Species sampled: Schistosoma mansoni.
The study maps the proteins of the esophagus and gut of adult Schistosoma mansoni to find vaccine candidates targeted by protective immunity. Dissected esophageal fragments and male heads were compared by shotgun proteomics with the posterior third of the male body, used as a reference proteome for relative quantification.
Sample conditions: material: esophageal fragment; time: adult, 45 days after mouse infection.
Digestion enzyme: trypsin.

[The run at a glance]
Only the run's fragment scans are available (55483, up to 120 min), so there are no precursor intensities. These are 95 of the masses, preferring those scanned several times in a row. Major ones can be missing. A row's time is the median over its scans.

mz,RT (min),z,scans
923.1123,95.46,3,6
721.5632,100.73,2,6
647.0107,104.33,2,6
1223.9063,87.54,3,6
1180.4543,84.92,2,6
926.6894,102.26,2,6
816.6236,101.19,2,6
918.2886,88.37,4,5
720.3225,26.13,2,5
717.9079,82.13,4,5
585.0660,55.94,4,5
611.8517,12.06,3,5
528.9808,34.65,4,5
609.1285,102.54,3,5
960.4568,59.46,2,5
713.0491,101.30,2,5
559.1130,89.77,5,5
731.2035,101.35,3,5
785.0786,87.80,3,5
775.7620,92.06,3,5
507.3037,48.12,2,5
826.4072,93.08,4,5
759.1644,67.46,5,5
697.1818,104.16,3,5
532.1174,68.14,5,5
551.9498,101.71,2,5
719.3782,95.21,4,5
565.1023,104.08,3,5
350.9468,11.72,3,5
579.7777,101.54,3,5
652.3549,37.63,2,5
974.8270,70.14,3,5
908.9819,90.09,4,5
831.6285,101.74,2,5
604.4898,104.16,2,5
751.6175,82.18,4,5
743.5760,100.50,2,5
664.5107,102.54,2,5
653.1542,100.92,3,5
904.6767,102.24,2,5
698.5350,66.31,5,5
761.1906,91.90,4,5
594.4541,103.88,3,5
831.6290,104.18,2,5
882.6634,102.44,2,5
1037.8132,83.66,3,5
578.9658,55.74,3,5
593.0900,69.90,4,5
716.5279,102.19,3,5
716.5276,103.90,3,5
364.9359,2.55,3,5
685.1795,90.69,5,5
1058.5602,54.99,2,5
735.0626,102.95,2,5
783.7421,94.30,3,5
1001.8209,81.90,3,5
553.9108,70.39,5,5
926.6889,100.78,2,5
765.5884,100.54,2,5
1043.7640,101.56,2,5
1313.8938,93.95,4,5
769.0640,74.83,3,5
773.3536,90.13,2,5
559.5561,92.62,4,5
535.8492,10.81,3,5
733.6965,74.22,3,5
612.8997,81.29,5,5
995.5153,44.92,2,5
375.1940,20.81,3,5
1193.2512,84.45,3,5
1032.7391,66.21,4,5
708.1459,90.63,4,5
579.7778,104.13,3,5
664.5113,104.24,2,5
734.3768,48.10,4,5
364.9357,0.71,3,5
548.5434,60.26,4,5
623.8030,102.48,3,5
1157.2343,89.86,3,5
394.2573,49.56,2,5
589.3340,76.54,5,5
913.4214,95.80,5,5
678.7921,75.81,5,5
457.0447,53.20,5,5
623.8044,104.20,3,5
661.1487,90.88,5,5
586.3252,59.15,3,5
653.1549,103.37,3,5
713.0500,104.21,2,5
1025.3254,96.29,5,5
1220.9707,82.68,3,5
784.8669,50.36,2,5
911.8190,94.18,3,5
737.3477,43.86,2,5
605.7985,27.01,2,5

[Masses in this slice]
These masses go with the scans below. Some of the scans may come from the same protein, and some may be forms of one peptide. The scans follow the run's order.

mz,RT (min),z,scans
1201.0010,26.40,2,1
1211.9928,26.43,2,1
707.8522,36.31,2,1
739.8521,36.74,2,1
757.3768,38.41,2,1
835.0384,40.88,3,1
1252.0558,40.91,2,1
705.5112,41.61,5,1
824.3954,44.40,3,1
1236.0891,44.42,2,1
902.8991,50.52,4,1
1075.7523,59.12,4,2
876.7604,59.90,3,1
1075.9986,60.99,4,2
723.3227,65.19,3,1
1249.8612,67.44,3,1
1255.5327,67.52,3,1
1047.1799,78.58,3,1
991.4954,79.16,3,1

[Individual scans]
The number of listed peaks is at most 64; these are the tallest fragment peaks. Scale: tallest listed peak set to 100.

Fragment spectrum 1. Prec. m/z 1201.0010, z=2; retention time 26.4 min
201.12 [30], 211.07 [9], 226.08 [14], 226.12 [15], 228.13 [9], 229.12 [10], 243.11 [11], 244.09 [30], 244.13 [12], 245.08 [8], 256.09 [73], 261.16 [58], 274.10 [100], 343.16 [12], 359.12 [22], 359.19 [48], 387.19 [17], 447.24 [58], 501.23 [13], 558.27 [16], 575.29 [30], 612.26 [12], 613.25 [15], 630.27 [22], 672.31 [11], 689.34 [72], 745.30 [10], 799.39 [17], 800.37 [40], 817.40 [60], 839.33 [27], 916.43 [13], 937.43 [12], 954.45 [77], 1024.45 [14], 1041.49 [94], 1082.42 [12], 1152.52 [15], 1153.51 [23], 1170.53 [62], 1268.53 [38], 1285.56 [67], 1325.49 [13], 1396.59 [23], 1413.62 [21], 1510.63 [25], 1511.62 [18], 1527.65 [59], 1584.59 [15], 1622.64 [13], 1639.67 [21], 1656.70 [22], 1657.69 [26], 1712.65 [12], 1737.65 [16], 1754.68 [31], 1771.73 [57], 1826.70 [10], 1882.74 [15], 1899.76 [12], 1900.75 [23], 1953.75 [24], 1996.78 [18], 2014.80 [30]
Peptide call: ASDINEDENQDESHQNQWNK
Probability: 0.99
Protein: Erythrocyte membrane protein, putative (A0A5K4F7L8)
Matched peaks:
201.12 [30] (internal DI-CO), 211.07 [9] (unassigned), 226.08 [14] (internal NE-H2O), 226.12 [15] (unassigned), 228.13 [9] (internal IN), 229.12 [10] (internal DI), 243.11 [11] (internal NQ), 244.09 [30] (internal NE), 244.13 [12] (y2-NH3), 245.08 [8] (internal ED), 256.09 [73] (b3-H2O), 261.16 [58] (y2), 274.10 [100] (b3), 343.16 [12] (internal DIN), 359.12 [22] (internal NED), 359.19 [48] (a4), 387.19 [17] (b4), 447.24 [58] (y3), 501.23 [13] (b5), 558.27 [16] (y4-NH3), 575.29 [30] (y4), 612.26 [12] (b6-H2O), 613.25 [15] (b6-NH3), 630.27 [22] (b6), 672.31 [11] (y5-NH3), 689.34 [72] (y5), 745.30 [10] (b7), 799.39 [17] (unassigned), 800.37 [40] (y6-NH3), 817.40 [60] (y6), 839.33 [27] (unassigned), 916.43 [13] (unassigned), 937.43 [12] (y7-NH3), 954.45 [77] (y7), 1024.45 [14] (y8-NH3), 1041.49 [94] (y8), 1082.42 [12] (unassigned), 1152.52 [15] (y9-H2O), 1153.51 [23] (y9-NH3), 1170.53 [62] (y9), 1268.53 [38] (y10-NH3), 1285.56 [67] (y10), 1325.49 [13] (unassigned), 1396.59 [23] (y11-NH3), 1413.62 [21] (y11), 1510.63 [25] (y12-NH3), 1511.62 [18] (unassigned), 1527.65 [59] (y12), 1584.59 [15] (b14), 1622.64 [13] (unassigned), 1639.67 [21] (y13-NH3), 1656.70 [22] (y13), 1657.69 [26] (y13 isotope), 1712.65 [12] (b15), 1737.65 [16] (unassigned), 1754.68 [31] (unassigned), 1771.73 [57] (y14), 1826.70 [10] (b16), 1882.74 [15] (y15-H2O), 1899.76 [12] (unassigned), 1900.75 [23] (y15), 1953.75 [24] (unassigned), 1996.78 [18] (y16-H2O), 2014.80 [30] (y16)

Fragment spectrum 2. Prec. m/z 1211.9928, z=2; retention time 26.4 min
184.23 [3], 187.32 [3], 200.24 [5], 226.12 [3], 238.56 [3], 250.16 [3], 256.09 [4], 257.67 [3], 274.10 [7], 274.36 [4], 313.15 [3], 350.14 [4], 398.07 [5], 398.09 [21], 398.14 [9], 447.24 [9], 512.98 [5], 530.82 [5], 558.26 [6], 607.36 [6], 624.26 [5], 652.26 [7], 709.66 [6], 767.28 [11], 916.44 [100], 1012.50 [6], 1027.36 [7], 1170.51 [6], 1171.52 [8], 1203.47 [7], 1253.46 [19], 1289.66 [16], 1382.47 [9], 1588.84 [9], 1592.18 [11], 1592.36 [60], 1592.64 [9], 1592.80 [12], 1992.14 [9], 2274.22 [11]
Peptide call: ASDINEDENQDESHQNQWNK + a sodium ion in place of a proton (+21.982 Da) (site open)
Probability: 0.40
Lower-ranked matches: other, 0.60
Protein: Erythrocyte membrane protein, putative (A0A5K4F7L8), if the peptide is right
Matched peaks:
184.23 [3] (unassigned), 187.32 [3] (unassigned), 200.24 [5] (unassigned), 226.12 [3] (unassigned), 238.56 [3] (unassigned), 250.16 [3] (unassigned), 256.09 [4] (b3-H2O), 257.67 [3] (unassigned), 274.10 [7] (b3), 274.36 [4] (unassigned), 313.15 [3] (unassigned), 350.14 [4] (unassigned), 398.07 [5] (unassigned), 398.09 [21] (unassigned), 398.14 [9] (unassigned), 447.24 [9] (y3), 512.98 [5] (unassigned), 530.82 [5] (unassigned), 558.26 [6] (y4-NH3), 607.36 [6] (unassigned), 624.26 [5] (a6), 652.26 [7] (b6), 709.66 [6] (unassigned), 767.28 [11] (b7), 916.44 [100] (unassigned), 1012.50 [6] (unassigned), 1027.36 [7] (unassigned), 1170.51 [6] (y9), 1171.52 [8] (y9 isotope), 1203.47 [7] (precursor-NH3^2), 1253.46 [19] (b11), 1289.66 [16] (unassigned), 1382.47 [9] (b12), 1588.84 [9] (unassigned), 1592.18 [11] (unassigned), 1592.36 [60] (unassigned), 1592.64 [9] (unassigned), 1592.80 [12] (unassigned), 1992.14 [9] (unassigned), 2274.22 [11] (unassigned)

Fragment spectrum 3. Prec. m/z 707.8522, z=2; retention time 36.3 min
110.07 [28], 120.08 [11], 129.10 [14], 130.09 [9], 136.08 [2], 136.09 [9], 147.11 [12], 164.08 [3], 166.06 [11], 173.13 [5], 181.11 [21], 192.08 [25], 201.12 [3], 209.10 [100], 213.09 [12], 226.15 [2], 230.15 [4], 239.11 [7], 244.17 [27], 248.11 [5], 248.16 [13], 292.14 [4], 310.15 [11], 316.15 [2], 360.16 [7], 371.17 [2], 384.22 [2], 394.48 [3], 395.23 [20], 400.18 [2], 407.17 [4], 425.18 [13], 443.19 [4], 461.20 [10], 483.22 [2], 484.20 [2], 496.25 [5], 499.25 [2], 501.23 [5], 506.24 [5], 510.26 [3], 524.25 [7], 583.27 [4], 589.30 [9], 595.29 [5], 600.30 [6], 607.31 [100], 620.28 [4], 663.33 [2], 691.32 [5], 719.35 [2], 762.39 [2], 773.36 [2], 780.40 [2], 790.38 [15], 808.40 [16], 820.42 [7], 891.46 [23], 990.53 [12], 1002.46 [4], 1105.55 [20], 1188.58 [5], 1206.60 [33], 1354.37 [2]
Peptide call: unidentified

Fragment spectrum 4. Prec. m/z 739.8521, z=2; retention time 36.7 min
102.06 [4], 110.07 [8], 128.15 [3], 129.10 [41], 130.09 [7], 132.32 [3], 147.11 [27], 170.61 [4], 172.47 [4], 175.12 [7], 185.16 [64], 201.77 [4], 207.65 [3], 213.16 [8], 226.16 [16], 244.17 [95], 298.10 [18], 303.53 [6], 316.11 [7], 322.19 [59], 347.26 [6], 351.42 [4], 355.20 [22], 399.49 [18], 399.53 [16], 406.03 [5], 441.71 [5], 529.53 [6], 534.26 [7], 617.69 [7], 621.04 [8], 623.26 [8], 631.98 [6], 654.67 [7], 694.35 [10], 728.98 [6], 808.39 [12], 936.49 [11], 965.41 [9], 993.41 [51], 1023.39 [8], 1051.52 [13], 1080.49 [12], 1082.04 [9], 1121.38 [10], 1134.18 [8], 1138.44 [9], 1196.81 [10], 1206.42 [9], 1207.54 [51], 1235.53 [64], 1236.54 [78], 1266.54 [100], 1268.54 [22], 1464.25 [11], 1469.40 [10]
Peptide call: VIGEAEENEIEPK with a sodium ion in place of a proton (+21.982 Da); the site is not settled
Probability: 0.40
Lower-ranked matches: other, 0.60
Protein: Erythrocyte membrane protein, putative (A0A5K4F7L8), if the peptide is right
Matched peaks:
102.06 [4] (imm E), 110.07 [8] (unassigned), 128.15 [3] (unassigned), 129.10 [41] (y1-H2O), 130.09 [7] (y1-NH3), 132.32 [3] (unassigned), 147.11 [27] (y1), 170.61 [4] (unassigned), 172.47 [4] (unassigned), 175.12 [7] (unassigned), 185.16 [64] (a2), 201.77 [4] (unassigned), 207.65 [3] (unassigned), 213.16 [8] (b2), 226.16 [16] (y2-H2O), 244.17 [95] (y2), 298.10 [18] (unassigned), 303.53 [6] (unassigned), 316.11 [7] (unassigned), 322.19 [59] (unassigned), 347.26 [6] (unassigned), 351.42 [4] (unassigned), 355.20 [22] (y3-H2O), 399.49 [18] (unassigned), 399.53 [16] (unassigned), 406.03 [5] (unassigned), 441.71 [5] (unassigned), 529.53 [6] (unassigned), 534.26 [7] (unassigned), 617.69 [7] (unassigned), 621.04 [8] (unassigned), 623.26 [8] (unassigned), 631.98 [6] (unassigned), 654.67 [7] (unassigned), 694.35 [10] (unassigned), 728.98 [6] (unassigned), 808.39 [12] (unassigned), 936.49 [11] (unassigned), 965.41 [9] (unassigned), 993.41 [51] (b9), 1023.39 [8] (unassigned), 1051.52 [13] (unassigned), 1080.49 [12] (y9), 1082.04 [9] (unassigned), 1121.38 [10] (unassigned), 1134.18 [8] (unassigned), 1138.44 [9] (unassigned), 1196.81 [10] (unassigned), 1206.42 [9] (unassigned), 1207.54 [51] (unassigned), 1235.53 [64] (unassigned), 1236.54 [78] (unassigned), 1266.54 [100] (y11), 1268.54 [22] (unassigned), 1464.25 [11] (unassigned), 1469.40 [10] (unassigned)

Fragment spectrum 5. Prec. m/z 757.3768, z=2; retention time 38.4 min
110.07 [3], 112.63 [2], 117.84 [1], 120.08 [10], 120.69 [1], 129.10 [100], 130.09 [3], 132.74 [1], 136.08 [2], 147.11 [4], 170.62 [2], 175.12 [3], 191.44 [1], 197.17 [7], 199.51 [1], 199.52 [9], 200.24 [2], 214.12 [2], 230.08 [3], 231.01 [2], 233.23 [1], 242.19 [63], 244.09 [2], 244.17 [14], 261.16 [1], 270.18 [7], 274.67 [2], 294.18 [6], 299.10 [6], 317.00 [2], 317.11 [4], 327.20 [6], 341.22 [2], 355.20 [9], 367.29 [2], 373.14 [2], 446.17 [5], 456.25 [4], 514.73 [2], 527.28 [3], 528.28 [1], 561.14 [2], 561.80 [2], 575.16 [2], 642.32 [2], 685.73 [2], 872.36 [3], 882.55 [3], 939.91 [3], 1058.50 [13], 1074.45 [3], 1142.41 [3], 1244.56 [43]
Peptide call: [+57.0215]-VIGEAEENEIEPK
Probability: 0.60
Lower-ranked matches: other, 0.40
Protein: Erythrocyte membrane protein, putative (A0A5K4F7L8), if the peptide is right
Matched peaks:
110.07 [3] (unassigned), 112.63 [2] (unassigned), 117.84 [1] (unassigned), 120.08 [10] (unassigned), 120.69 [1] (unassigned), 129.10 [100] (a1), 130.09 [3] (y1-NH3), 132.74 [1] (unassigned), 136.08 [2] (unassigned), 147.11 [4] (y1), 170.62 [2] (unassigned), 175.12 [3] (unassigned), 191.44 [1] (unassigned), 197.17 [7] (unassigned), 199.51 [1] (unassigned), 199.52 [9] (unassigned), 200.24 [2] (unassigned), 214.12 [2] (unassigned), 230.08 [3] (unassigned), 231.01 [2] (unassigned), 233.23 [1] (unassigned), 242.19 [63] (a2), 244.09 [2] (internal EN), 244.17 [14] (y2), 261.16 [1] (unassigned), 270.18 [7] (b2), 274.67 [2] (unassigned), 294.18 [6] (unassigned), 299.10 [6] (unassigned), 317.00 [2] (unassigned), 317.11 [4] (unassigned), 327.20 [6] (b3), 341.22 [2] (unassigned), 355.20 [9] (y3-H2O), 367.29 [2] (unassigned), 373.14 [2] (internal EEN), 446.17 [5] (unassigned), 456.25 [4] (b4), 514.73 [2] (unassigned), 527.28 [3] (b5), 528.28 [1] (unassigned), 561.14 [2] (unassigned), 561.80 [2] (unassigned), 575.16 [2] (unassigned), 642.32 [2] (unassigned), 685.73 [2] (unassigned), 872.36 [3] (unassigned), 882.55 [3] (unassigned), 939.91 [3] (unassigned), 1058.50 [13] (y9), 1074.45 [3] (unassigned), 1142.41 [3] (unassigned), 1244.56 [43] (y11)

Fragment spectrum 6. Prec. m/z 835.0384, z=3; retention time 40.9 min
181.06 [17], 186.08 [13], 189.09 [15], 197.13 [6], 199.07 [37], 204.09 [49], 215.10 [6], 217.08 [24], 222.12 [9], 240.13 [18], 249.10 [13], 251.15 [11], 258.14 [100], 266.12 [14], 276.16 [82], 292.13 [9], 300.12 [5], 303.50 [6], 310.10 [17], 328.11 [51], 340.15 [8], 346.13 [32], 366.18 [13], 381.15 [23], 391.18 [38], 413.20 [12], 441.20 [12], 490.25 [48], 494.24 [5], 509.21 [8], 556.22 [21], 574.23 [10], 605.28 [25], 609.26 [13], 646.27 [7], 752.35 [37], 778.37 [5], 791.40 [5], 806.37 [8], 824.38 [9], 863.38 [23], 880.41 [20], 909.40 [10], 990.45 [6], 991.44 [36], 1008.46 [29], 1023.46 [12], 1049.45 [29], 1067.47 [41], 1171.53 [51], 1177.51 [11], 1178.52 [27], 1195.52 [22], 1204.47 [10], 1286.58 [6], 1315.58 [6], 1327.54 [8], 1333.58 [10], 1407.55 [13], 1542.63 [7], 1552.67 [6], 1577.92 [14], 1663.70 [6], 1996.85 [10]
Peptide call: ESEIDLHQDQHYQQFDVDEK
Probability: 0.99
Protein: Erythrocyte membrane protein, putative (A0A5K4F7L8)
Matched peaks:
181.06 [17] (unassigned), 186.08 [13] (unassigned), 189.09 [15] (a2), 197.13 [6] (unassigned), 199.07 [37] (b2-H2O), 204.09 [49] (unassigned), 215.10 [6] (internal DV), 217.08 [24] (b2), 222.12 [9] (unassigned), 240.13 [18] (unassigned), 249.10 [13] (unassigned), 251.15 [11] (internal LH), 258.14 [100] (y2-H2O), 266.12 [14] (internal HQ), 276.16 [82] (y2), 292.13 [9] (internal YQ), 300.12 [5] (unassigned), 303.50 [6] (unassigned), 310.10 [17] (unassigned), 328.11 [51] (b3-H2O), 340.15 [8] (unassigned), 346.13 [32] (b3), 366.18 [13] (internal DLH), 381.15 [23] (internal HQD), 391.18 [38] (y3), 413.20 [12] (unassigned), 441.20 [12] (b4-H2O), 490.25 [48] (y4), 494.24 [5] (internal DLHQ), 509.21 [8] (internal HQDQ), 556.22 [21] (b5-H2O), 574.23 [10] (b5), 605.28 [25] (y5), 609.26 [13] (unassigned), 646.27 [7] (unassigned), 752.35 [37] (y6), 778.37 [5] (unassigned), 791.40 [5] (unassigned), 806.37 [8] (b7-H2O), 824.38 [9] (b7), 863.38 [23] (y7-NH3), 880.41 [20] (y7), 909.40 [10] (unassigned), 990.45 [6] (y8-H2O), 991.44 [36] (y8-NH3), 1008.46 [29] (y8), 1023.46 [12] (unassigned), 1049.45 [29] (b9-H2O), 1067.47 [41] (b9), 1171.53 [51] (y9), 1177.51 [11] (b10-H2O), 1178.52 [27] (y19-H2O^2), 1195.52 [22] (b10), 1204.47 [10] (unassigned), 1286.58 [6] (unassigned), 1315.58 [6] (unassigned), 1327.54 [8] (unassigned), 1333.58 [10] (unassigned), 1407.55 [13] (unassigned), 1542.63 [7] (unassigned), 1552.67 [6] (unassigned), 1577.92 [14] (unassigned), 1663.70 [6] (unassigned), 1996.85 [10] (unassigned)

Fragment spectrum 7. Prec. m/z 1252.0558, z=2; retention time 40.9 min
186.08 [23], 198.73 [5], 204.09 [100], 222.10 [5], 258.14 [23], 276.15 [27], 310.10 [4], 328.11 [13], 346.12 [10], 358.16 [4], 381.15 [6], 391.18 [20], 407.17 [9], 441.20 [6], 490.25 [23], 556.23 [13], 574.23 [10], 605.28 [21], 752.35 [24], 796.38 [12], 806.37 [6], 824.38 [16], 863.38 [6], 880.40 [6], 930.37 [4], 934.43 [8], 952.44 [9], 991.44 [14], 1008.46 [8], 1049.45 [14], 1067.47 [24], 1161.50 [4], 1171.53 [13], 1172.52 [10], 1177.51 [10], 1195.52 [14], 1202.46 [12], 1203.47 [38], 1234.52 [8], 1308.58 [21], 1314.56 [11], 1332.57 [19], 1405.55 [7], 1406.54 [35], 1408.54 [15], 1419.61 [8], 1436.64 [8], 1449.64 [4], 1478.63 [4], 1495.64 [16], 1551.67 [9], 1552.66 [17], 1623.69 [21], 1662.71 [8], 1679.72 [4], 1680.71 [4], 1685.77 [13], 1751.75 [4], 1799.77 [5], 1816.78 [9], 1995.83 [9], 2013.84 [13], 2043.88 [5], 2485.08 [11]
Same neutral mass as scan 6, in a different charge state and at about the same time. Recurring here: that scan's y2, y3, y4, y5, y6, y7, y8 and y9.
Peptide call: ESEIDLHQDQHYQQFDVDEK
Probability: 0.99
Protein: Erythrocyte membrane protein, putative (A0A5K4F7L8)
Matched peaks:
186.08 [23] (unassigned), 198.73 [5] (unassigned), 204.09 [100] (unassigned), 222.10 [5] (unassigned), 258.14 [23] (y2-H2O), 276.15 [27] (y2), 310.10 [4] (unassigned), 328.11 [13] (b3-H2O), 346.12 [10] (b3), 358.16 [4] (internal EID), 381.15 [6] (internal HQD), 391.18 [20] (y3), 407.17 [9] (unassigned), 441.20 [6] (b4-H2O), 490.25 [23] (y4), 556.23 [13] (b5-H2O), 574.23 [10] (b5), 605.28 [21] (y5), 752.35 [24] (y6), 796.38 [12] (a7), 806.37 [6] (b7-H2O), 824.38 [16] (b7), 863.38 [6] (y7-NH3), 880.40 [6] (y7), 930.37 [4] (unassigned), 934.43 [8] (b8-H2O), 952.44 [9] (b8), 991.44 [14] (y8-NH3), 1008.46 [8] (y8), 1049.45 [14] (b9-H2O), 1067.47 [24] (b9), 1161.50 [4] (unassigned), 1171.53 [13] (y9), 1172.52 [10] (unassigned), 1177.51 [10] (b10-H2O), 1195.52 [14] (b10), 1202.46 [12] (unassigned), 1203.47 [38] (unassigned), 1234.52 [8] (unassigned), 1308.58 [21] (y10), 1314.56 [11] (b11-H2O), 1332.57 [19] (b11), 1405.55 [7] (unassigned), 1406.54 [35] (unassigned), 1408.54 [15] (unassigned), 1419.61 [8] (y11-NH3), 1436.64 [8] (y11), 1449.64 [4] (unassigned), 1478.63 [4] (b12-NH3), 1495.64 [16] (b12), 1551.67 [9] (y12), 1552.66 [17] (unassigned), 1623.69 [21] (b13), 1662.71 [8] (y13-NH3), 1679.72 [4] (y13), 1680.71 [4] (unassigned), 1685.77 [13] (unassigned), 1751.75 [4] (b14), 1799.77 [5] (y14-NH3), 1816.78 [9] (y14), 1995.83 [9] (b16-H2O), 2013.84 [13] (b16), 2043.88 [5] (unassigned), 2485.08 [11] (unassigned)

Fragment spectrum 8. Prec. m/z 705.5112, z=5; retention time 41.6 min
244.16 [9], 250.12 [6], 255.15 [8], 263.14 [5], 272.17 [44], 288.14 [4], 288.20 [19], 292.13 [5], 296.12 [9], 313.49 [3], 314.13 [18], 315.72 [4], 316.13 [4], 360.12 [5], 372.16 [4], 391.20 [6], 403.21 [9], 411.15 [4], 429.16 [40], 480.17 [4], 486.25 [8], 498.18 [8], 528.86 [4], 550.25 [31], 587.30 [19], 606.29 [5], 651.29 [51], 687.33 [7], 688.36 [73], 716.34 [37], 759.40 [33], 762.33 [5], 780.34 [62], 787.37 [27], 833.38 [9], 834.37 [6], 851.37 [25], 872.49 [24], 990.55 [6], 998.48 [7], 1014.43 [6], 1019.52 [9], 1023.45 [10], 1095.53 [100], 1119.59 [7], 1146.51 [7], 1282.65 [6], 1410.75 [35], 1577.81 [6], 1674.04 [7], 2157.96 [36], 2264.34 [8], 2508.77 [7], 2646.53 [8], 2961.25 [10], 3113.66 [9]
Peptide call: FSNYSNSVHQQHHVYSEIPTDDSAETM[+15.9949]MPR
Probability: 0.80
Lower-ranked matches: FSNYSNSVHQQHHVYSEIPTDDSAETMM[+15.9949]PR, 0.10
Protein: Erythrocyte membrane protein, putative (A0A5K4F7L8)
Matched peaks, taking the likeliest candidate:
244.16 [9] (unassigned), 250.12 [6] (unassigned), 255.15 [8] (y2-NH3), 263.14 [5] (unassigned), 272.17 [44] (y2), 288.14 [4] (unassigned), 288.20 [19] (unassigned), 292.13 [5] (unassigned), 296.12 [9] (internal PTD-H2O), 313.49 [3] (unassigned), 314.13 [18] (internal PTD), 315.72 [4] (unassigned), 316.13 [4] (unassigned), 360.12 [5] (unassigned), 372.16 [4] (unassigned), 391.20 [6] (unassigned), 403.21 [9] (y3), 411.15 [4] (unassigned), 429.16 [40] (internal PTDD), 480.17 [4] (unassigned), 486.25 [8] (y4-CH4SO), 498.18 [8] (unassigned), 528.86 [4] (unassigned), 550.25 [31] (y4), 587.30 [19] (y5-CH4SO), 606.29 [5] (unassigned), 651.29 [51] (y5), 687.33 [7] (unassigned), 688.36 [73] (unassigned), 716.34 [37] (y6-CH4SO), 759.40 [33] (unassigned), 762.33 [5] (y6-H2O), 780.34 [62] (y6), 787.37 [27] (y7-CH4SO), 833.38 [9] (b14^2), 834.37 [6] (unassigned), 851.37 [25] (y7), 872.49 [24] (unassigned), 990.55 [6] (unassigned), 998.48 [7] (unassigned), 1014.43 [6] (b17-NH3^2), 1019.52 [9] (unassigned), 1023.45 [10] (unassigned), 1095.53 [100] (unassigned), 1119.59 [7] (unassigned), 1146.51 [7] (unassigned), 1282.65 [6] (unassigned), 1410.75 [35] (unassigned), 1577.81 [6] (unassigned), 1674.04 [7] (unassigned), 2157.96 [36] (b18), 2264.34 [8] (unassigned), 2508.77 [7] (unassigned), 2646.53 [8] (unassigned), 2961.25 [10] (unassigned), 3113.66 [9] (unassigned)

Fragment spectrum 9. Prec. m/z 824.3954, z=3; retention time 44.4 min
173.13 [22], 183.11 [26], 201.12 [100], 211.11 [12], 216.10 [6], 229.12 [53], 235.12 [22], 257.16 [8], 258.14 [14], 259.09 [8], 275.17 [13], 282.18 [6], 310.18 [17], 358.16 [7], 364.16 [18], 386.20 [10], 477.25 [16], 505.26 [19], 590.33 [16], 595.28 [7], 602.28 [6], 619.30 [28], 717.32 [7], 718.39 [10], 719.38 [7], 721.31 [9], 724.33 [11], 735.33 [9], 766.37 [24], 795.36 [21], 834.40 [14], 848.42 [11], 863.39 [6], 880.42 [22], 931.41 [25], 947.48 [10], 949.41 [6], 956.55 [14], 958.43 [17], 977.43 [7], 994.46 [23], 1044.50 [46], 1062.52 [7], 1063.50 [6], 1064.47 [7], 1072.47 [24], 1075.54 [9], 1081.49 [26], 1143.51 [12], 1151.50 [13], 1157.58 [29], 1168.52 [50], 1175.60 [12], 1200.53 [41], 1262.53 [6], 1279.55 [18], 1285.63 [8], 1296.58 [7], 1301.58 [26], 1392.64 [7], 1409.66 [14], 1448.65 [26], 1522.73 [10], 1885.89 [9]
Peptide call: EVVEEPHELLQSSNNFNTEQK
Probability: 0.99
Protein: Erythrocyte membrane protein, putative (A0A5K4F7L8)
Matched peaks:
173.13 [22] (unassigned), 183.11 [26] (unassigned), 201.12 [100] (a2), 211.11 [12] (b2-H2O), 216.10 [6] (internal QS), 229.12 [53] (b2), 235.12 [22] (internal PH), 257.16 [8] (y2-H2O), 258.14 [14] (y2-NH3), 259.09 [8] (internal EE), 275.17 [13] (y2), 282.18 [6] (unassigned), 310.18 [17] (b3-H2O), 358.16 [7] (internal VEE), 364.16 [18] (internal EPH), 386.20 [10] (y3-H2O), 477.25 [16] (internal PHEL), 505.26 [19] (y4), 590.33 [16] (internal PHELL), 595.28 [7] (unassigned), 602.28 [6] (y5-NH3), 619.30 [28] (y5), 717.32 [7] (unassigned), 718.39 [10] (internal PHELLQ), 719.38 [7] (unassigned), 721.31 [9] (unassigned), 724.33 [11] (unassigned), 735.33 [9] (unassigned), 766.37 [24] (y6), 795.36 [21] (unassigned), 834.40 [14] (unassigned), 848.42 [11] (unassigned), 863.39 [6] (y7-NH3), 880.42 [22] (y7), 931.41 [25] (b8-H2O), 947.48 [10] (unassigned), 949.41 [6] (unassigned), 956.55 [14] (unassigned), 958.43 [17] (unassigned), 977.43 [7] (y8-NH3), 994.46 [23] (y8), 1044.50 [46] (b9-H2O), 1062.52 [7] (b9), 1063.50 [6] (y18-H2O^2), 1064.47 [7] (y9-NH3), 1072.47 [24] (unassigned), 1075.54 [9] (unassigned), 1081.49 [26] (y9), 1143.51 [12] (unassigned), 1151.50 [13] (y10-NH3), 1157.58 [29] (b10-H2O), 1168.52 [50] (y10), 1175.60 [12] (b10), 1200.53 [41] (unassigned), 1262.53 [6] (unassigned), 1279.55 [18] (y11-NH3), 1285.63 [8] (b11-H2O), 1296.58 [7] (y11), 1301.58 [26] (unassigned), 1392.64 [7] (y12-NH3), 1409.66 [14] (y12), 1448.65 [26] (unassigned), 1522.73 [10] (unassigned), 1885.89 [9] (y16)
Probably mixed in: TVFTGANYAEEYQR, charge 2, m/z 824.88; its peaks: y4 595.28, y5 724.33, y6 795.36, y7 958.43, y8 1072.47, y9 1143.51, y10 1200.53, y11 1301.58, y12 1448.65

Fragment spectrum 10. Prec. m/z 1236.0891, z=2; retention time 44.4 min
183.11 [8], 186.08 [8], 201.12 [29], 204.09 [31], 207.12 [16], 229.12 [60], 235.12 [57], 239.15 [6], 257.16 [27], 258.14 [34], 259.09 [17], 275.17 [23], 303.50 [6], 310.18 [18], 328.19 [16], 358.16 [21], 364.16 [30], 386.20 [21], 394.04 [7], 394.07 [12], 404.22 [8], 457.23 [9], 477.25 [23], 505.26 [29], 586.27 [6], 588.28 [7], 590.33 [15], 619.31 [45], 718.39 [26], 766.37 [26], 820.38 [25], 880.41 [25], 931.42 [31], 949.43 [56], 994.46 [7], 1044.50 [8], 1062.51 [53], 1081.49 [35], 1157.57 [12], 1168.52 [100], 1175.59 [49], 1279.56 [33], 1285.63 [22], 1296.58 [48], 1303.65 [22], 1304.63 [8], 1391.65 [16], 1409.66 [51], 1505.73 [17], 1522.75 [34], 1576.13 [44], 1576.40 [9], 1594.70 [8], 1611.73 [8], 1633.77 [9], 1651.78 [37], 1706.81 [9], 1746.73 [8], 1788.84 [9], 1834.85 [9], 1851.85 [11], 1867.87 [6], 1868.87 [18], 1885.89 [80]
The same neutral mass as scan 9, in a different charge state and at about the same time. Recurring here: that scan's y6, y7, y8, y9, y10, y11, y12 and y16.
Peptide call: EVVEEPHELLQSSNNFNTEQK
Probability: 0.99
Protein: Erythrocyte membrane protein, putative (A0A5K4F7L8)
Matched peaks:
183.11 [8] (unassigned), 186.08 [8] (unassigned), 201.12 [29] (a2), 204.09 [31] (unassigned), 207.12 [16] (internal PH-CO), 229.12 [60] (b2), 235.12 [57] (internal PH), 239.15 [6] (unassigned), 257.16 [27] (y2-H2O), 258.14 [34] (y2-NH3), 259.09 [17] (internal EE), 275.17 [23] (y2), 303.50 [6] (unassigned), 310.18 [18] (b3-H2O), 328.19 [16] (b3), 358.16 [21] (internal VEE), 364.16 [30] (internal EPH), 386.20 [21] (y3-H2O), 394.04 [7] (unassigned), 394.07 [12] (unassigned), 404.22 [8] (y3), 457.23 [9] (b4), 477.25 [23] (internal PHEL), 505.26 [29] (y4), 586.27 [6] (b5), 588.28 [7] (unassigned), 590.33 [15] (internal PHELL), 619.31 [45] (y5), 718.39 [26] (internal PHELLQ), 766.37 [26] (y6), 820.38 [25] (b7), 880.41 [25] (y7), 931.42 [31] (b8-H2O), 949.43 [56] (b8), 994.46 [7] (y8), 1044.50 [8] (b9-H2O), 1062.51 [53] (b9), 1081.49 [35] (y9), 1157.57 [12] (b10-H2O), 1168.52 [100] (y10), 1175.59 [49] (b10), 1279.56 [33] (y11-NH3), 1285.63 [22] (b11-H2O), 1296.58 [48] (y11), 1303.65 [22] (b11), 1304.63 [8] (unassigned), 1391.65 [16] (y12-H2O), 1409.66 [51] (y12), 1505.73 [17] (y13-NH3), 1522.75 [34] (y13), 1576.13 [44] (unassigned), 1576.40 [9] (unassigned), 1594.70 [8] (unassigned), 1611.73 [8] (unassigned), 1633.77 [9] (y14-H2O), 1651.78 [37] (y14), 1706.81 [9] (unassigned), 1746.73 [8] (unassigned), 1788.84 [9] (y15), 1834.85 [9] (b16-H2O), 1851.85 [11] (unassigned), 1867.87 [6] (y16-H2O), 1868.87 [18] (y16-NH3), 1885.89 [80] (y16)

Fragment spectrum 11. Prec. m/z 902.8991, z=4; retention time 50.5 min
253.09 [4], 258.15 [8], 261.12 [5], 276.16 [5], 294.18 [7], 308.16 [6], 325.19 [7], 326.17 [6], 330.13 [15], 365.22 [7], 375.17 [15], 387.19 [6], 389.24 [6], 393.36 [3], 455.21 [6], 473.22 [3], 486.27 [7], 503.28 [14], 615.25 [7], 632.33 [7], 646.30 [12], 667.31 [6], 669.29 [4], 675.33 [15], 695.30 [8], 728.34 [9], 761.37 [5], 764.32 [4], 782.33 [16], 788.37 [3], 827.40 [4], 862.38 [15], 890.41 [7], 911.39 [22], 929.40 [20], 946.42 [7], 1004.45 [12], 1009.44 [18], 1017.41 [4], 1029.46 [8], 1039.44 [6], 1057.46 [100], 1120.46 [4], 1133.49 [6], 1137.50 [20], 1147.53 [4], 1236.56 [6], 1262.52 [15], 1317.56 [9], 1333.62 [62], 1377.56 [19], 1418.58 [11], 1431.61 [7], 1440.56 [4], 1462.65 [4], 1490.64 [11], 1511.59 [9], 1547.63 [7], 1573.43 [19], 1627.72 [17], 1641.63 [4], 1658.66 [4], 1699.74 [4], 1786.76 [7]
Peptide call: DDVIDHSFQPYNIQTHAHLDEENEEENLEK
Probability: 0.90
Protein: Erythrocyte membrane protein, putative (A0A5K4F7L8)
Matched peaks:
253.09 [4] (unassigned), 258.15 [8] (y2-H2O), 261.12 [5] (internal PY), 276.16 [5] (y2), 294.18 [7] (unassigned), 308.16 [6] (unassigned), 325.19 [7] (unassigned), 326.17 [6] (unassigned), 330.13 [15] (b3), 365.22 [7] (unassigned), 375.17 [15] (internal PYN), 387.19 [6] (unassigned), 389.24 [6] (y3), 393.36 [3] (unassigned), 455.21 [6] (unassigned), 473.22 [3] (unassigned), 486.27 [7] (unassigned), 503.28 [14] (y4), 615.25 [7] (unassigned), 632.33 [7] (y5), 646.30 [12] (y16^3), 667.31 [6] (a6), 669.29 [4] (unassigned), 675.33 [15] (unassigned), 695.30 [8] (b6), 728.34 [9] (unassigned), 761.37 [5] (y6), 764.32 [4] (b7-H2O), 782.33 [16] (b7), 788.37 [3] (unassigned), 827.40 [4] (unassigned), 862.38 [15] (unassigned), 890.41 [7] (y7), 911.39 [22] (b8-H2O), 929.40 [20] (b8), 946.42 [7] (unassigned), 1004.45 [12] (y8), 1009.44 [18] (unassigned), 1017.41 [4] (unassigned), 1029.46 [8] (a9), 1039.44 [6] (b9-H2O), 1057.46 [100] (b9), 1120.46 [4] (unassigned), 1133.49 [6] (y9), 1137.50 [20] (b10-NH3), 1147.53 [4] (unassigned), 1236.56 [6] (unassigned), 1262.52 [15] (y10), 1317.56 [9] (b11), 1333.62 [62] (unassigned), 1377.56 [19] (y11), 1418.58 [11] (unassigned), 1431.61 [7] (b12), 1440.56 [4] (unassigned), 1462.65 [4] (unassigned), 1490.64 [11] (y12), 1511.59 [9] (unassigned), 1547.63 [7] (unassigned), 1573.43 [19] (unassigned), 1627.72 [17] (y13), 1641.63 [4] (unassigned), 1658.66 [4] (unassigned), 1699.74 [4] (unassigned), 1786.76 [7] (unassigned)

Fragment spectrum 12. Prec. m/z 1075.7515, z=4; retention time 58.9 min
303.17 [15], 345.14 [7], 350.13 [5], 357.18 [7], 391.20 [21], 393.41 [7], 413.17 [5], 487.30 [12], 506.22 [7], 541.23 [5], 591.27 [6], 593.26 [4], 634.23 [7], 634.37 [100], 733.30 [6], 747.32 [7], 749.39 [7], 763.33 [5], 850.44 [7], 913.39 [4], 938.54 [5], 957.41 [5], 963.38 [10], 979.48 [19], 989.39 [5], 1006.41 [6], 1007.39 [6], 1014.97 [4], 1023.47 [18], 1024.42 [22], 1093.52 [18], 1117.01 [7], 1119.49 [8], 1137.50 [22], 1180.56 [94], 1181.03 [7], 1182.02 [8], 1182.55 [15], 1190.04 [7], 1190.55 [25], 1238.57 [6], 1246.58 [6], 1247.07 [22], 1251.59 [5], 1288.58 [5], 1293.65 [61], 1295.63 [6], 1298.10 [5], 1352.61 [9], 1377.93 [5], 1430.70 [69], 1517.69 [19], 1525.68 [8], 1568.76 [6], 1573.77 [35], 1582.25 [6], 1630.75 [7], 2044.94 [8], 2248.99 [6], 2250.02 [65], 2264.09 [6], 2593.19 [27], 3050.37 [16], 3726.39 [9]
Peptide call: YQVDSSTDQIINTNQTLEGFSYNNHHLSNETDFAIQR
Probability: 0.99
Protein: Erythrocyte membrane protein, putative (A0A5K4F7L8)
Matched peaks:
303.17 [15] (y2), 345.14 [7] (internal TDQ), 350.13 [5] (unassigned), 357.18 [7] (internal DQI), 391.20 [21] (b3), 393.41 [7] (unassigned), 413.17 [5] (unassigned), 487.30 [12] (y4), 506.22 [7] (b4), 541.23 [5] (unassigned), 591.27 [6] (unassigned), 593.26 [4] (b5), 634.23 [7] (unassigned), 634.37 [100] (y5), 733.30 [6] (unassigned), 747.32 [7] (unassigned), 749.39 [7] (y6), 763.33 [5] (b7-H2O), 850.44 [7] (y7), 913.39 [4] (unassigned), 938.54 [5] (unassigned), 957.41 [5] (unassigned), 963.38 [10] (unassigned), 979.48 [19] (y8), 989.39 [5] (unassigned), 1006.41 [6] (b9-H2O), 1007.39 [6] (b9-NH3), 1014.97 [4] (y17-NH3^2), 1023.47 [18] (y17^2), 1024.42 [22] (b9), 1093.52 [18] (y9), 1117.01 [7] (y19-NH3^2), 1119.49 [8] (b10-H2O), 1137.50 [22] (b10), 1180.56 [94] (y10), 1181.03 [7] (y20-H2O^2), 1182.02 [8] (unassigned), 1182.55 [15] (unassigned), 1190.04 [7] (y20^2), 1190.55 [25] (unassigned), 1238.57 [6] (unassigned), 1246.58 [6] (y21^2), 1247.07 [22] (unassigned), 1251.59 [5] (unassigned), 1288.58 [5] (y22-NH3^2), 1293.65 [61] (y11), 1295.63 [6] (unassigned), 1298.10 [5] (unassigned), 1352.61 [9] (y23-NH3^2), 1377.93 [5] (unassigned), 1430.70 [69] (y12), 1517.69 [19] (unassigned), 1525.68 [8] (unassigned), 1568.76 [6] (unassigned), 1573.77 [35] (unassigned), 1582.25 [6] (y27^2), 1630.75 [7] (unassigned), 2044.94 [8] (unassigned), 2248.99 [6] (unassigned), 2250.02 [65] (y19), 2264.09 [6] (unassigned), 2593.19 [27] (y22), 3050.37 [16] (y26), 3726.39 [9] (unassigned)

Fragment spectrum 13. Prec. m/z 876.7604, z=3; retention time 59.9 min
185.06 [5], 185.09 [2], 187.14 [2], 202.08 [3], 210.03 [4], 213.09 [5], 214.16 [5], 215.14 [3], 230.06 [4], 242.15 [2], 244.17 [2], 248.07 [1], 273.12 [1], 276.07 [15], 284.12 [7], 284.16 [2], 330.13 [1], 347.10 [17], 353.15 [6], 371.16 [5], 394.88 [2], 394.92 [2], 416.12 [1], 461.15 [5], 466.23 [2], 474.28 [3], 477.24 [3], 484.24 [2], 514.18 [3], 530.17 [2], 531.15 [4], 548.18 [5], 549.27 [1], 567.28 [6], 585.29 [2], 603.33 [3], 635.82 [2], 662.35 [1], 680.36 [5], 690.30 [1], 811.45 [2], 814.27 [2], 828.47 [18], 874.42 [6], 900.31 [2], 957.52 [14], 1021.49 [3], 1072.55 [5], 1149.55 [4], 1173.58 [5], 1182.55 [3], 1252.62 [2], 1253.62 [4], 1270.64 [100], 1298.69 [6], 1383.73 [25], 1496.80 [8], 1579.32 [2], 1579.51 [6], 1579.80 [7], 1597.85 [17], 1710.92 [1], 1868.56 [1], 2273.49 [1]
Peptide call: C[+57.0215]DANSPDASITILPTDEPKEWIR
Probability: 0.99
Protein: Erythrocyte membrane protein, putative (A0A5K4F7L8)
Matched peaks:
185.06 [5] (unassigned), 185.09 [2] (internal SP), 187.14 [2] (internal IT-CO), 202.08 [3] (internal NS), 210.03 [4] (unassigned), 213.09 [5] (internal PD), 214.16 [5] (unassigned), 215.14 [3] (internal IT), 230.06 [4] (unassigned), 242.15 [2] (unassigned), 244.17 [2] (unassigned), 248.07 [1] (a2), 273.12 [1] (internal ANS), 276.07 [15] (b2), 284.12 [7] (internal PDA), 284.16 [2] (unassigned), 330.13 [1] (unassigned), 347.10 [17] (b3), 353.15 [6] (unassigned), 371.16 [5] (internal SPDA), 394.88 [2] (unassigned), 394.92 [2] (unassigned), 416.12 [1] (unassigned), 461.15 [5] (b4), 466.23 [2] (unassigned), 474.28 [3] (y3), 477.24 [3] (unassigned), 484.24 [2] (internal EPKE), 514.18 [3] (unassigned), 530.17 [2] (b5-H2O), 531.15 [4] (b5-NH3), 548.18 [5] (b5), 549.27 [1] (unassigned), 567.28 [6] (unassigned), 585.29 [2] (internal PDASIT), 603.33 [3] (y4), 635.82 [2] (y10^2), 662.35 [1] (unassigned), 680.36 [5] (unassigned), 690.30 [1] (unassigned), 811.45 [2] (y6-NH3), 814.27 [2] (b8-NH3), 828.47 [18] (y6), 874.42 [6] (unassigned), 900.31 [2] (b9-H2O), 957.52 [14] (y7), 1021.49 [3] (unassigned), 1072.55 [5] (y8), 1149.55 [4] (unassigned), 1173.58 [5] (y9), 1182.55 [3] (unassigned), 1252.62 [2] (unassigned), 1253.62 [4] (y10-NH3), 1270.64 [100] (y10), 1298.69 [6] (unassigned), 1383.73 [25] (y11), 1496.80 [8] (y12), 1579.32 [2] (unassigned), 1579.51 [6] (unassigned), 1579.80 [7] (unassigned), 1597.85 [17] (y13), 1710.92 [1] (unassigned), 1868.56 [1] (unassigned), 2273.49 [1] (unassigned)

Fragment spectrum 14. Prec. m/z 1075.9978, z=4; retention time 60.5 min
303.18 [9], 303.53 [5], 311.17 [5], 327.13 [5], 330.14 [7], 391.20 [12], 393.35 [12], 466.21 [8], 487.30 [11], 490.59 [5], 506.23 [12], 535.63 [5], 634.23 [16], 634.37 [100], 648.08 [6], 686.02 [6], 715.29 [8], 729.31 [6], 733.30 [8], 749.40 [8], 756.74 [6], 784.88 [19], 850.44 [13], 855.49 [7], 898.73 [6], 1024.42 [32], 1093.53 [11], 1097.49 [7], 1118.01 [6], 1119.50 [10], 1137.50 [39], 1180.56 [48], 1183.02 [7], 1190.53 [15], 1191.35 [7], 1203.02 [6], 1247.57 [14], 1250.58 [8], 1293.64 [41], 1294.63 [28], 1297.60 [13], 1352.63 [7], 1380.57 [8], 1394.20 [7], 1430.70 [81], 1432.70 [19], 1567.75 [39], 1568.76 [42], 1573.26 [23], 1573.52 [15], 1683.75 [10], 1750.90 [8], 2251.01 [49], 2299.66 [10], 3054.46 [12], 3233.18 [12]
Against scan 12, the neutral mass is about 0.99 Da heavier. Recurring here: that scan's y4, y5, y6, y7, y9, y10, y11 and y12. Moved by the same mass, divided by the ion's charge: that scan's y19 to 2251.01, y20^2 to 1190.53.
Peptide call: YQVDSSTDQIINTNQTLEGFSYN[+0.9840]NHHLSNETDFAIQR
Probability: 0.50
Lower-ranked matches: YQVDSSTDQIINTNQTLEGFSYNN[+0.9840]HHLSNETDFAIQR, 0.40
Protein: Erythrocyte membrane protein, putative (A0A5K4F7L8)
Matched peaks, taking the likeliest candidate:
303.18 [9] (y2), 303.53 [5] (unassigned), 311.17 [5] (unassigned), 327.13 [5] (unassigned), 330.14 [7] (internal NTN), 391.20 [12] (b3), 393.35 [12] (unassigned), 466.21 [8] (unassigned), 487.30 [11] (y4), 490.59 [5] (unassigned), 506.23 [12] (b4), 535.63 [5] (unassigned), 634.23 [16] (unassigned), 634.37 [100] (y5), 648.08 [6] (unassigned), 686.02 [6] (unassigned), 715.29 [8] (unassigned), 729.31 [6] (unassigned), 733.30 [8] (unassigned), 749.40 [8] (y6), 756.74 [6] (unassigned), 784.88 [19] (unassigned), 850.44 [13] (y7), 855.49 [7] (unassigned), 898.73 [6] (unassigned), 1024.42 [32] (b9), 1093.53 [11] (y9), 1097.49 [7] (y18^2), 1118.01 [6] (unassigned), 1119.50 [10] (b10-H2O), 1137.50 [39] (b10), 1180.56 [48] (y10), 1183.02 [7] (unassigned), 1190.53 [15] (y20^2), 1191.35 [7] (unassigned), 1203.02 [6] (unassigned), 1247.57 [14] (unassigned), 1250.58 [8] (b11), 1293.64 [41] (y11), 1294.63 [28] (unassigned), 1297.60 [13] (y22^2), 1352.63 [7] (y23-H2O^2), 1380.57 [8] (unassigned), 1394.20 [7] (unassigned), 1430.70 [81] (y12), 1432.70 [19] (unassigned), 1567.75 [39] (y13), 1568.76 [42] (y13 isotope), 1573.26 [23] (unassigned), 1573.52 [15] (unassigned), 1683.75 [10] (unassigned), 1750.90 [8] (unassigned), 2251.01 [49] (y19), 2299.66 [10] (unassigned), 3054.46 [12] (unassigned), 3233.18 [12] (unassigned)

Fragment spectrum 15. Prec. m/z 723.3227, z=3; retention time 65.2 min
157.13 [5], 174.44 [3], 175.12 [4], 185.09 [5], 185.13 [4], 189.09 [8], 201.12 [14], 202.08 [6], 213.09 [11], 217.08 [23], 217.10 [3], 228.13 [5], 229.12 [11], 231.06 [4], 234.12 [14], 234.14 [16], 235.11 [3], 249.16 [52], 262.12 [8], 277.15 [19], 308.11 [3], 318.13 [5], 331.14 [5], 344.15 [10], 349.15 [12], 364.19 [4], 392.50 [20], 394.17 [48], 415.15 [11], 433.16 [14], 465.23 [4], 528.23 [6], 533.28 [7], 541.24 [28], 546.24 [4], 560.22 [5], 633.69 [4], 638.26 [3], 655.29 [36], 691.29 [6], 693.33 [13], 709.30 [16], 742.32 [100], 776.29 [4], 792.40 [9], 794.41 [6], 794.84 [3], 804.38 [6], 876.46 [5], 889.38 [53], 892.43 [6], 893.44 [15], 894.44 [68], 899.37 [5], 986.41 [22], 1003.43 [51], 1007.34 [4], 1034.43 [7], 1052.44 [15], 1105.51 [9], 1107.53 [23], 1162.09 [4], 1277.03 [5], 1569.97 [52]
Peptide call: YLSETDIDDINFSNFC[+57.0215]SK
Probability: 0.99
Protein: Erythrocyte membrane protein, putative (A0A5K4F7L8)
Matched peaks:
157.13 [5] (unassigned), 174.44 [3] (unassigned), 175.12 [4] (unassigned), 185.09 [5] (unassigned), 185.13 [4] (unassigned), 189.09 [8] (internal SE-CO), 201.12 [14] (internal LS), 202.08 [6] (internal SN), 213.09 [11] (unassigned), 217.08 [23] (internal SE), 217.10 [3] (internal FS-H2O), 228.13 [5] (internal IN), 229.12 [11] (internal DI), 231.06 [4] (internal DD), 234.12 [14] (unassigned), 234.14 [16] (y2), 235.11 [3] (internal FS), 249.16 [52] (a2), 262.12 [8] (y4-H2O^2), 277.15 [19] (b2), 308.11 [3] (internal FC[+57.0215]), 318.13 [5] (internal SET), 331.14 [5] (internal NFS-H2O), 344.15 [10] (internal DID), 349.15 [12] (internal NFS), 364.19 [4] (b3), 392.50 [20] (unassigned), 394.17 [48] (y3), 415.15 [11] (unassigned), 433.16 [14] (internal SETD), 465.23 [4] (unassigned), 528.23 [6] (unassigned), 533.28 [7] (unassigned), 541.24 [28] (y4), 546.24 [4] (unassigned), 560.22 [5] (unassigned), 633.69 [4] (unassigned), 638.26 [3] (y5-NH3), 655.29 [36] (y5), 691.29 [6] (b6-H2O), 693.33 [13] (unassigned), 709.30 [16] (b6), 742.32 [100] (y6), 776.29 [4] (unassigned), 792.40 [9] (unassigned), 794.41 [6] (unassigned), 794.84 [3] (unassigned), 804.38 [6] (b7-H2O), 876.46 [5] (unassigned), 889.38 [53] (y7), 892.43 [6] (unassigned), 893.44 [15] (unassigned), 894.44 [68] (unassigned), 899.37 [5] (unassigned), 986.41 [22] (y8-NH3), 1003.43 [51] (y8), 1007.34 [4] (unassigned), 1034.43 [7] (b9-H2O), 1052.44 [15] (b9), 1105.51 [9] (unassigned), 1107.53 [23] (unassigned), 1162.09 [4] (unassigned), 1277.03 [5] (unassigned), 1569.97 [52] (unassigned)

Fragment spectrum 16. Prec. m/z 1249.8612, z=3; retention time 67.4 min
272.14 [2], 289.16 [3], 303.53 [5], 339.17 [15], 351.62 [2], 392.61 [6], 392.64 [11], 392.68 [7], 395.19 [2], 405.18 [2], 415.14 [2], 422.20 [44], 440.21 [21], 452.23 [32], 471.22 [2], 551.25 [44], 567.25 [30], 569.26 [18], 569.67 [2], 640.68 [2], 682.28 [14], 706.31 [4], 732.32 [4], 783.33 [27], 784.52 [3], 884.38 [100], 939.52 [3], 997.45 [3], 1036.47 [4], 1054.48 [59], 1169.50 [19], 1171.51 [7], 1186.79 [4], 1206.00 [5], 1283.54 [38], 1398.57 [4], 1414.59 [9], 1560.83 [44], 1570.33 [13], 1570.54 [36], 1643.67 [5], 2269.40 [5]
Peptide call: [-17.0265]-QINTEYDESFLSHTNIDDNNMNDGITTDDYNR
Probability: 0.90
Protein: Erythrocyte membrane protein, putative (A0A5K4F7L8)
Matched peaks:
272.14 [2] (y2-NH3), 289.16 [3] (y2), 303.53 [5] (unassigned), 339.17 [15] (b3), 351.62 [2] (unassigned), 392.61 [6] (unassigned), 392.64 [11] (unassigned), 392.68 [7] (unassigned), 395.19 [2] (unassigned), 405.18 [2] (unassigned), 415.14 [2] (unassigned), 422.20 [44] (b4-H2O), 440.21 [21] (b4), 452.23 [32] (y3), 471.22 [2] (unassigned), 551.25 [44] (b5-H2O), 567.25 [30] (y4), 569.26 [18] (b5), 569.67 [2] (unassigned), 640.68 [2] (unassigned), 682.28 [14] (y5), 706.31 [4] (unassigned), 732.32 [4] (b6), 783.33 [27] (y6), 784.52 [3] (unassigned), 884.38 [100] (y7), 939.52 [3] (unassigned), 997.45 [3] (y8), 1036.47 [4] (y9-H2O), 1054.48 [59] (y9), 1169.50 [19] (y10), 1171.51 [7] (unassigned), 1186.79 [4] (unassigned), 1206.00 [5] (unassigned), 1283.54 [38] (y11), 1398.57 [4] (unassigned), 1414.59 [9] (y12), 1560.83 [44] (unassigned), 1570.33 [13] (unassigned), 1570.54 [36] (unassigned), 1643.67 [5] (unassigned), 2269.40 [5] (unassigned)

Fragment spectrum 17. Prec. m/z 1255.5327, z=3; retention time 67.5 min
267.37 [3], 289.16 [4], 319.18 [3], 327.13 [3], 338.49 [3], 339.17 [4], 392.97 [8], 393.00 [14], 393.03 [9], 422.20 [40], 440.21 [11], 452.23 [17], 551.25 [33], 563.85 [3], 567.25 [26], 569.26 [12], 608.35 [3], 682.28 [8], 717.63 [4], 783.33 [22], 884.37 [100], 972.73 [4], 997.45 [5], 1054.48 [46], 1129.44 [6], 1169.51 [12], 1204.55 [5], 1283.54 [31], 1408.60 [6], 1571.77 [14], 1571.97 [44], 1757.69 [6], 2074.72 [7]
Compared with scan 16, this peptide measures about 17.01 Da heavier. Shared peaks include scan 16's y4, y5, y6, y7, y8, y9, y10 and y11.
Peptide call: QINTEYDESFLSHTNIDDNNMNDGITTDDYNR
Probability: 0.90
Protein: Erythrocyte membrane protein, putative (A0A5K4F7L8)
Matched peaks:
267.37 [3] (unassigned), 289.16 [4] (y2), 319.18 [3] (unassigned), 327.13 [3] (unassigned), 338.49 [3] (unassigned), 339.17 [4] (b3-NH3), 392.97 [8] (unassigned), 393.00 [14] (unassigned), 393.03 [9] (unassigned), 422.20 [40] (unassigned), 440.21 [11] (b4-NH3), 452.23 [17] (y3), 551.25 [33] (unassigned), 563.85 [3] (unassigned), 567.25 [26] (y4), 569.26 [12] (b5-NH3), 608.35 [3] (unassigned), 682.28 [8] (y5), 717.63 [4] (unassigned), 783.33 [22] (y6), 884.37 [100] (y7), 972.73 [4] (unassigned), 997.45 [5] (y8), 1054.48 [46] (y9), 1129.44 [6] (unassigned), 1169.51 [12] (y10), 1204.55 [5] (unassigned), 1283.54 [31] (y11), 1408.60 [6] (unassigned), 1571.77 [14] (unassigned), 1571.97 [44] (unassigned), 1757.69 [6] (y15), 2074.72 [7] (unassigned)

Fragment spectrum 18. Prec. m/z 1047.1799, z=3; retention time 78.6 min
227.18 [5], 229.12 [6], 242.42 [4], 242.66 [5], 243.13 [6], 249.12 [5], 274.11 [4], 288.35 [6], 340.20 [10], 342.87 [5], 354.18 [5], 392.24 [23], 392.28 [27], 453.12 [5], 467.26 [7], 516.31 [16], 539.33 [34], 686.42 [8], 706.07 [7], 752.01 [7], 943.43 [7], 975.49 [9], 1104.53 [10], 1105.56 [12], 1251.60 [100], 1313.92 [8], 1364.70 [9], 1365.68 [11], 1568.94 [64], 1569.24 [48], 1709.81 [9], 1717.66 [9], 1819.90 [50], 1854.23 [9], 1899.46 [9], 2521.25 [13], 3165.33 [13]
Peptide call: LLPAANLC[+57.0215]STQFNAGDTIFEC[+57.0215]EGLRVEL picked at isotope +1
Probability: 0.80
Lower-ranked matches: other, 0.20
Protein: Erythrocyte membrane protein, putative (A0A5K4F7L8), if the peptide is right
Matched peaks:
227.18 [5] (b2), 229.12 [6] (unassigned), 242.42 [4] (unassigned), 242.66 [5] (unassigned), 243.13 [6] (y2-H2O), 249.12 [5] (unassigned), 274.11 [4] (unassigned), 288.35 [6] (unassigned), 340.20 [10] (unassigned), 342.87 [5] (unassigned), 354.18 [5] (internal PAAN), 392.24 [23] (unassigned), 392.28 [27] (unassigned), 453.12 [5] (unassigned), 467.26 [7] (internal PAANL), 516.31 [16] (y4), 539.33 [34] (unassigned), 686.42 [8] (y6), 706.07 [7] (unassigned), 752.01 [7] (unassigned), 943.43 [7] (unassigned), 975.49 [9] (y8), 1104.53 [10] (y9), 1105.56 [12] (unassigned), 1251.60 [100] (y10), 1313.92 [8] (unassigned), 1364.70 [9] (y11), 1365.68 [11] (unassigned), 1568.94 [64] (unassigned), 1569.24 [48] (unassigned), 1709.81 [9] (unassigned), 1717.66 [9] (unassigned), 1819.90 [50] (unassigned), 1854.23 [9] (unassigned), 1899.46 [9] (unassigned), 2521.25 [13] (unassigned), 3165.33 [13] (unassigned)

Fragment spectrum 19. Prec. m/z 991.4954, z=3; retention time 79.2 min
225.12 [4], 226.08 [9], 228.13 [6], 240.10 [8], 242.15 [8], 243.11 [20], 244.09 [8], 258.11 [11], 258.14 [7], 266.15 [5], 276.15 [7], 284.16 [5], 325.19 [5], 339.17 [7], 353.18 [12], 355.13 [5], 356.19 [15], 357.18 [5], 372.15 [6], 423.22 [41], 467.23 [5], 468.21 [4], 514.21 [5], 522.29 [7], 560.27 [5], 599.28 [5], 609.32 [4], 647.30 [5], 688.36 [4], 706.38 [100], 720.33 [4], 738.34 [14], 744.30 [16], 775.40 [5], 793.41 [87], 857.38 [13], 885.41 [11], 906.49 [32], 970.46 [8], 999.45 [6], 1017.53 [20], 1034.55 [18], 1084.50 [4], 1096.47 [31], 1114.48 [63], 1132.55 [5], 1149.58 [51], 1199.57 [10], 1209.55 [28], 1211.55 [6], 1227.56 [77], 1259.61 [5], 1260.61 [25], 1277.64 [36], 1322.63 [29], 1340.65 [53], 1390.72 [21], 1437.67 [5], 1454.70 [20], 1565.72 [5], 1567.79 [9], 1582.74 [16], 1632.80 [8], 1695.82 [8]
Peptide call: EQITEHFNDIINQLQDQLSPSVFEK
Probability: 0.99
Protein: Erythrocyte membrane protein, putative (A0A5K4F7L8)
Matched peaks:
225.12 [4] (unassigned), 226.08 [9] (unassigned), 228.13 [6] (internal IN), 240.10 [8] (b2-H2O), 242.15 [8] (internal QI), 243.11 [20] (internal NQ), 244.09 [8] (internal QD), 258.11 [11] (b2), 258.14 [7] (y2-H2O), 266.15 [5] (internal PSV-H2O), 276.15 [7] (y2), 284.16 [5] (internal PSV), 325.19 [5] (unassigned), 339.17 [7] (unassigned), 353.18 [12] (b3-H2O), 355.13 [5] (unassigned), 356.19 [15] (internal INQ), 357.18 [5] (internal LQD), 372.15 [6] (internal QDQ), 423.22 [41] (y3), 467.23 [5] (unassigned), 468.21 [4] (unassigned), 514.21 [5] (internal HFND), 522.29 [7] (y4), 560.27 [5] (internal PSVFE), 599.28 [5] (unassigned), 609.32 [4] (y5), 647.30 [5] (unassigned), 688.36 [4] (y6-H2O), 706.38 [100] (y6), 720.33 [4] (b6-H2O), 738.34 [14] (b6), 744.30 [16] (unassigned), 775.40 [5] (y7-H2O), 793.41 [87] (y7), 857.38 [13] (unassigned), 885.41 [11] (b7), 906.49 [32] (y8), 970.46 [8] (unassigned), 999.45 [6] (b8), 1017.53 [20] (y9-NH3), 1034.55 [18] (y9), 1084.50 [4] (unassigned), 1096.47 [31] (b9-H2O), 1114.48 [63] (b9), 1132.55 [5] (y10-NH3), 1149.58 [51] (y10), 1199.57 [10] (a10), 1209.55 [28] (b10-H2O), 1211.55 [6] (unassigned), 1227.56 [77] (b10), 1259.61 [5] (y11-H2O), 1260.61 [25] (y11-NH3), 1277.64 [36] (y11), 1322.63 [29] (b11-H2O), 1340.65 [53] (b11), 1390.72 [21] (y12), 1437.67 [5] (b12-NH3), 1454.70 [20] (b12), 1565.72 [5] (b13-NH3), 1567.79 [9] (unassigned), 1582.74 [16] (b13), 1632.80 [8] (unassigned), 1695.82 [8] (b14)

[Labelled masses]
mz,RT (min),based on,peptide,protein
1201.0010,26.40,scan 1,ASDINEDENQDESHQNQWNK,"Erythrocyte membrane protein, putative (A0A5K4F7L8)"
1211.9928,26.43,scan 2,"ASDINEDENQDESHQNQWNK plus a sodium ion in place of a proton (+21.982 Da), site not determined (only a guess)","Erythrocyte membrane protein, putative (A0A5K4F7L8), if the peptide is right"
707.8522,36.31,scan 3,not assigned,-
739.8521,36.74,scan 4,VIGEAEENEIEPK with a sodium ion in place of a proton (+21.982 Da) (unlocalised) (only a guess),"Erythrocyte membrane protein, putative (A0A5K4F7L8), if the peptide is right"
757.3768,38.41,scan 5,[+57.0215]-VIGEAEENEIEPK (uncertain),"Erythrocyte membrane protein, putative (A0A5K4F7L8), if the peptide is right"
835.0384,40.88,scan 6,ESEIDLHQDQHYQQFDVDEK,"Erythrocyte membrane protein, putative (A0A5K4F7L8)"
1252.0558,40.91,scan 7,ESEIDLHQDQHYQQFDVDEK,"Erythrocyte membrane protein, putative (A0A5K4F7L8)"
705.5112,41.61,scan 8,FSNYSNSVHQQHHVYSEIPTDDSAETM[+15.9949]MPR (site uncertain),"Erythrocyte membrane protein, putative (A0A5K4F7L8)"
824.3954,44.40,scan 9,EVVEEPHELLQSSNNFNTEQK,"Erythrocyte membrane protein, putative (A0A5K4F7L8)"
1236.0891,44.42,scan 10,EVVEEPHELLQSSNNFNTEQK,"Erythrocyte membrane protein, putative (A0A5K4F7L8)"
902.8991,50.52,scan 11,DDVIDHSFQPYNIQTHAHLDEENEEENLEK,"Erythrocyte membrane protein, putative (A0A5K4F7L8)"
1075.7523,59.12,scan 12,YQVDSSTDQIINTNQTLEGFSYNNHHLSNETDFAIQR,"Erythrocyte membrane protein, putative (A0A5K4F7L8)"
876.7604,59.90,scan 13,C[+57.0215]DANSPDASITILPTDEPKEWIR,"Erythrocyte membrane protein, putative (A0A5K4F7L8)"
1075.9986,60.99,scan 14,YQVDSSTDQIINTNQTLEGFSYN[+0.9840]NHHLSNETDFAIQR (site uncertain),"Erythrocyte membrane protein, putative (A0A5K4F7L8)"
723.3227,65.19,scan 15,YLSETDIDDINFSNFC[+57.0215]SK,"Erythrocyte membrane protein, putative (A0A5K4F7L8)"
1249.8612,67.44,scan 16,[-17.0265]-QINTEYDESFLSHTNIDDNNMNDGITTDDYNR,"Erythrocyte membrane protein, putative (A0A5K4F7L8)"
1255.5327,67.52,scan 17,QINTEYDESFLSHTNIDDNNMNDGITTDDYNR,"Erythrocyte membrane protein, putative (A0A5K4F7L8)"
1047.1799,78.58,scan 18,LLPAANLC[+57.0215]STQFNAGDTIFEC[+57.0215]EGLRVEL picked at isotope +1 (uncertain),"Erythrocyte membrane protein, putative (A0A5K4F7L8), if the peptide is right"
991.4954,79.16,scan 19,EQITEHFNDIINQLQDQLSPSVFEK,"Erythrocyte membrane protein, putative (A0A5K4F7L8)"

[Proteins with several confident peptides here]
- Scans 1, 6, 7, 8, 9, 10, 11, 12, 13, 14, 15, 16, 17 and 19: 10 peptides of Erythrocyte membrane protein, putative (A0A5K4F7L8). These scans cover residues 1213-1258, 1387-1416, 1488-1519, 1573-1609, 1766-1785, 1795-1824, 1922-1941, 1946-1963 and 2192-2214 of its 2266 residues. Scans 2, 4, 5 and 18 may belong here too.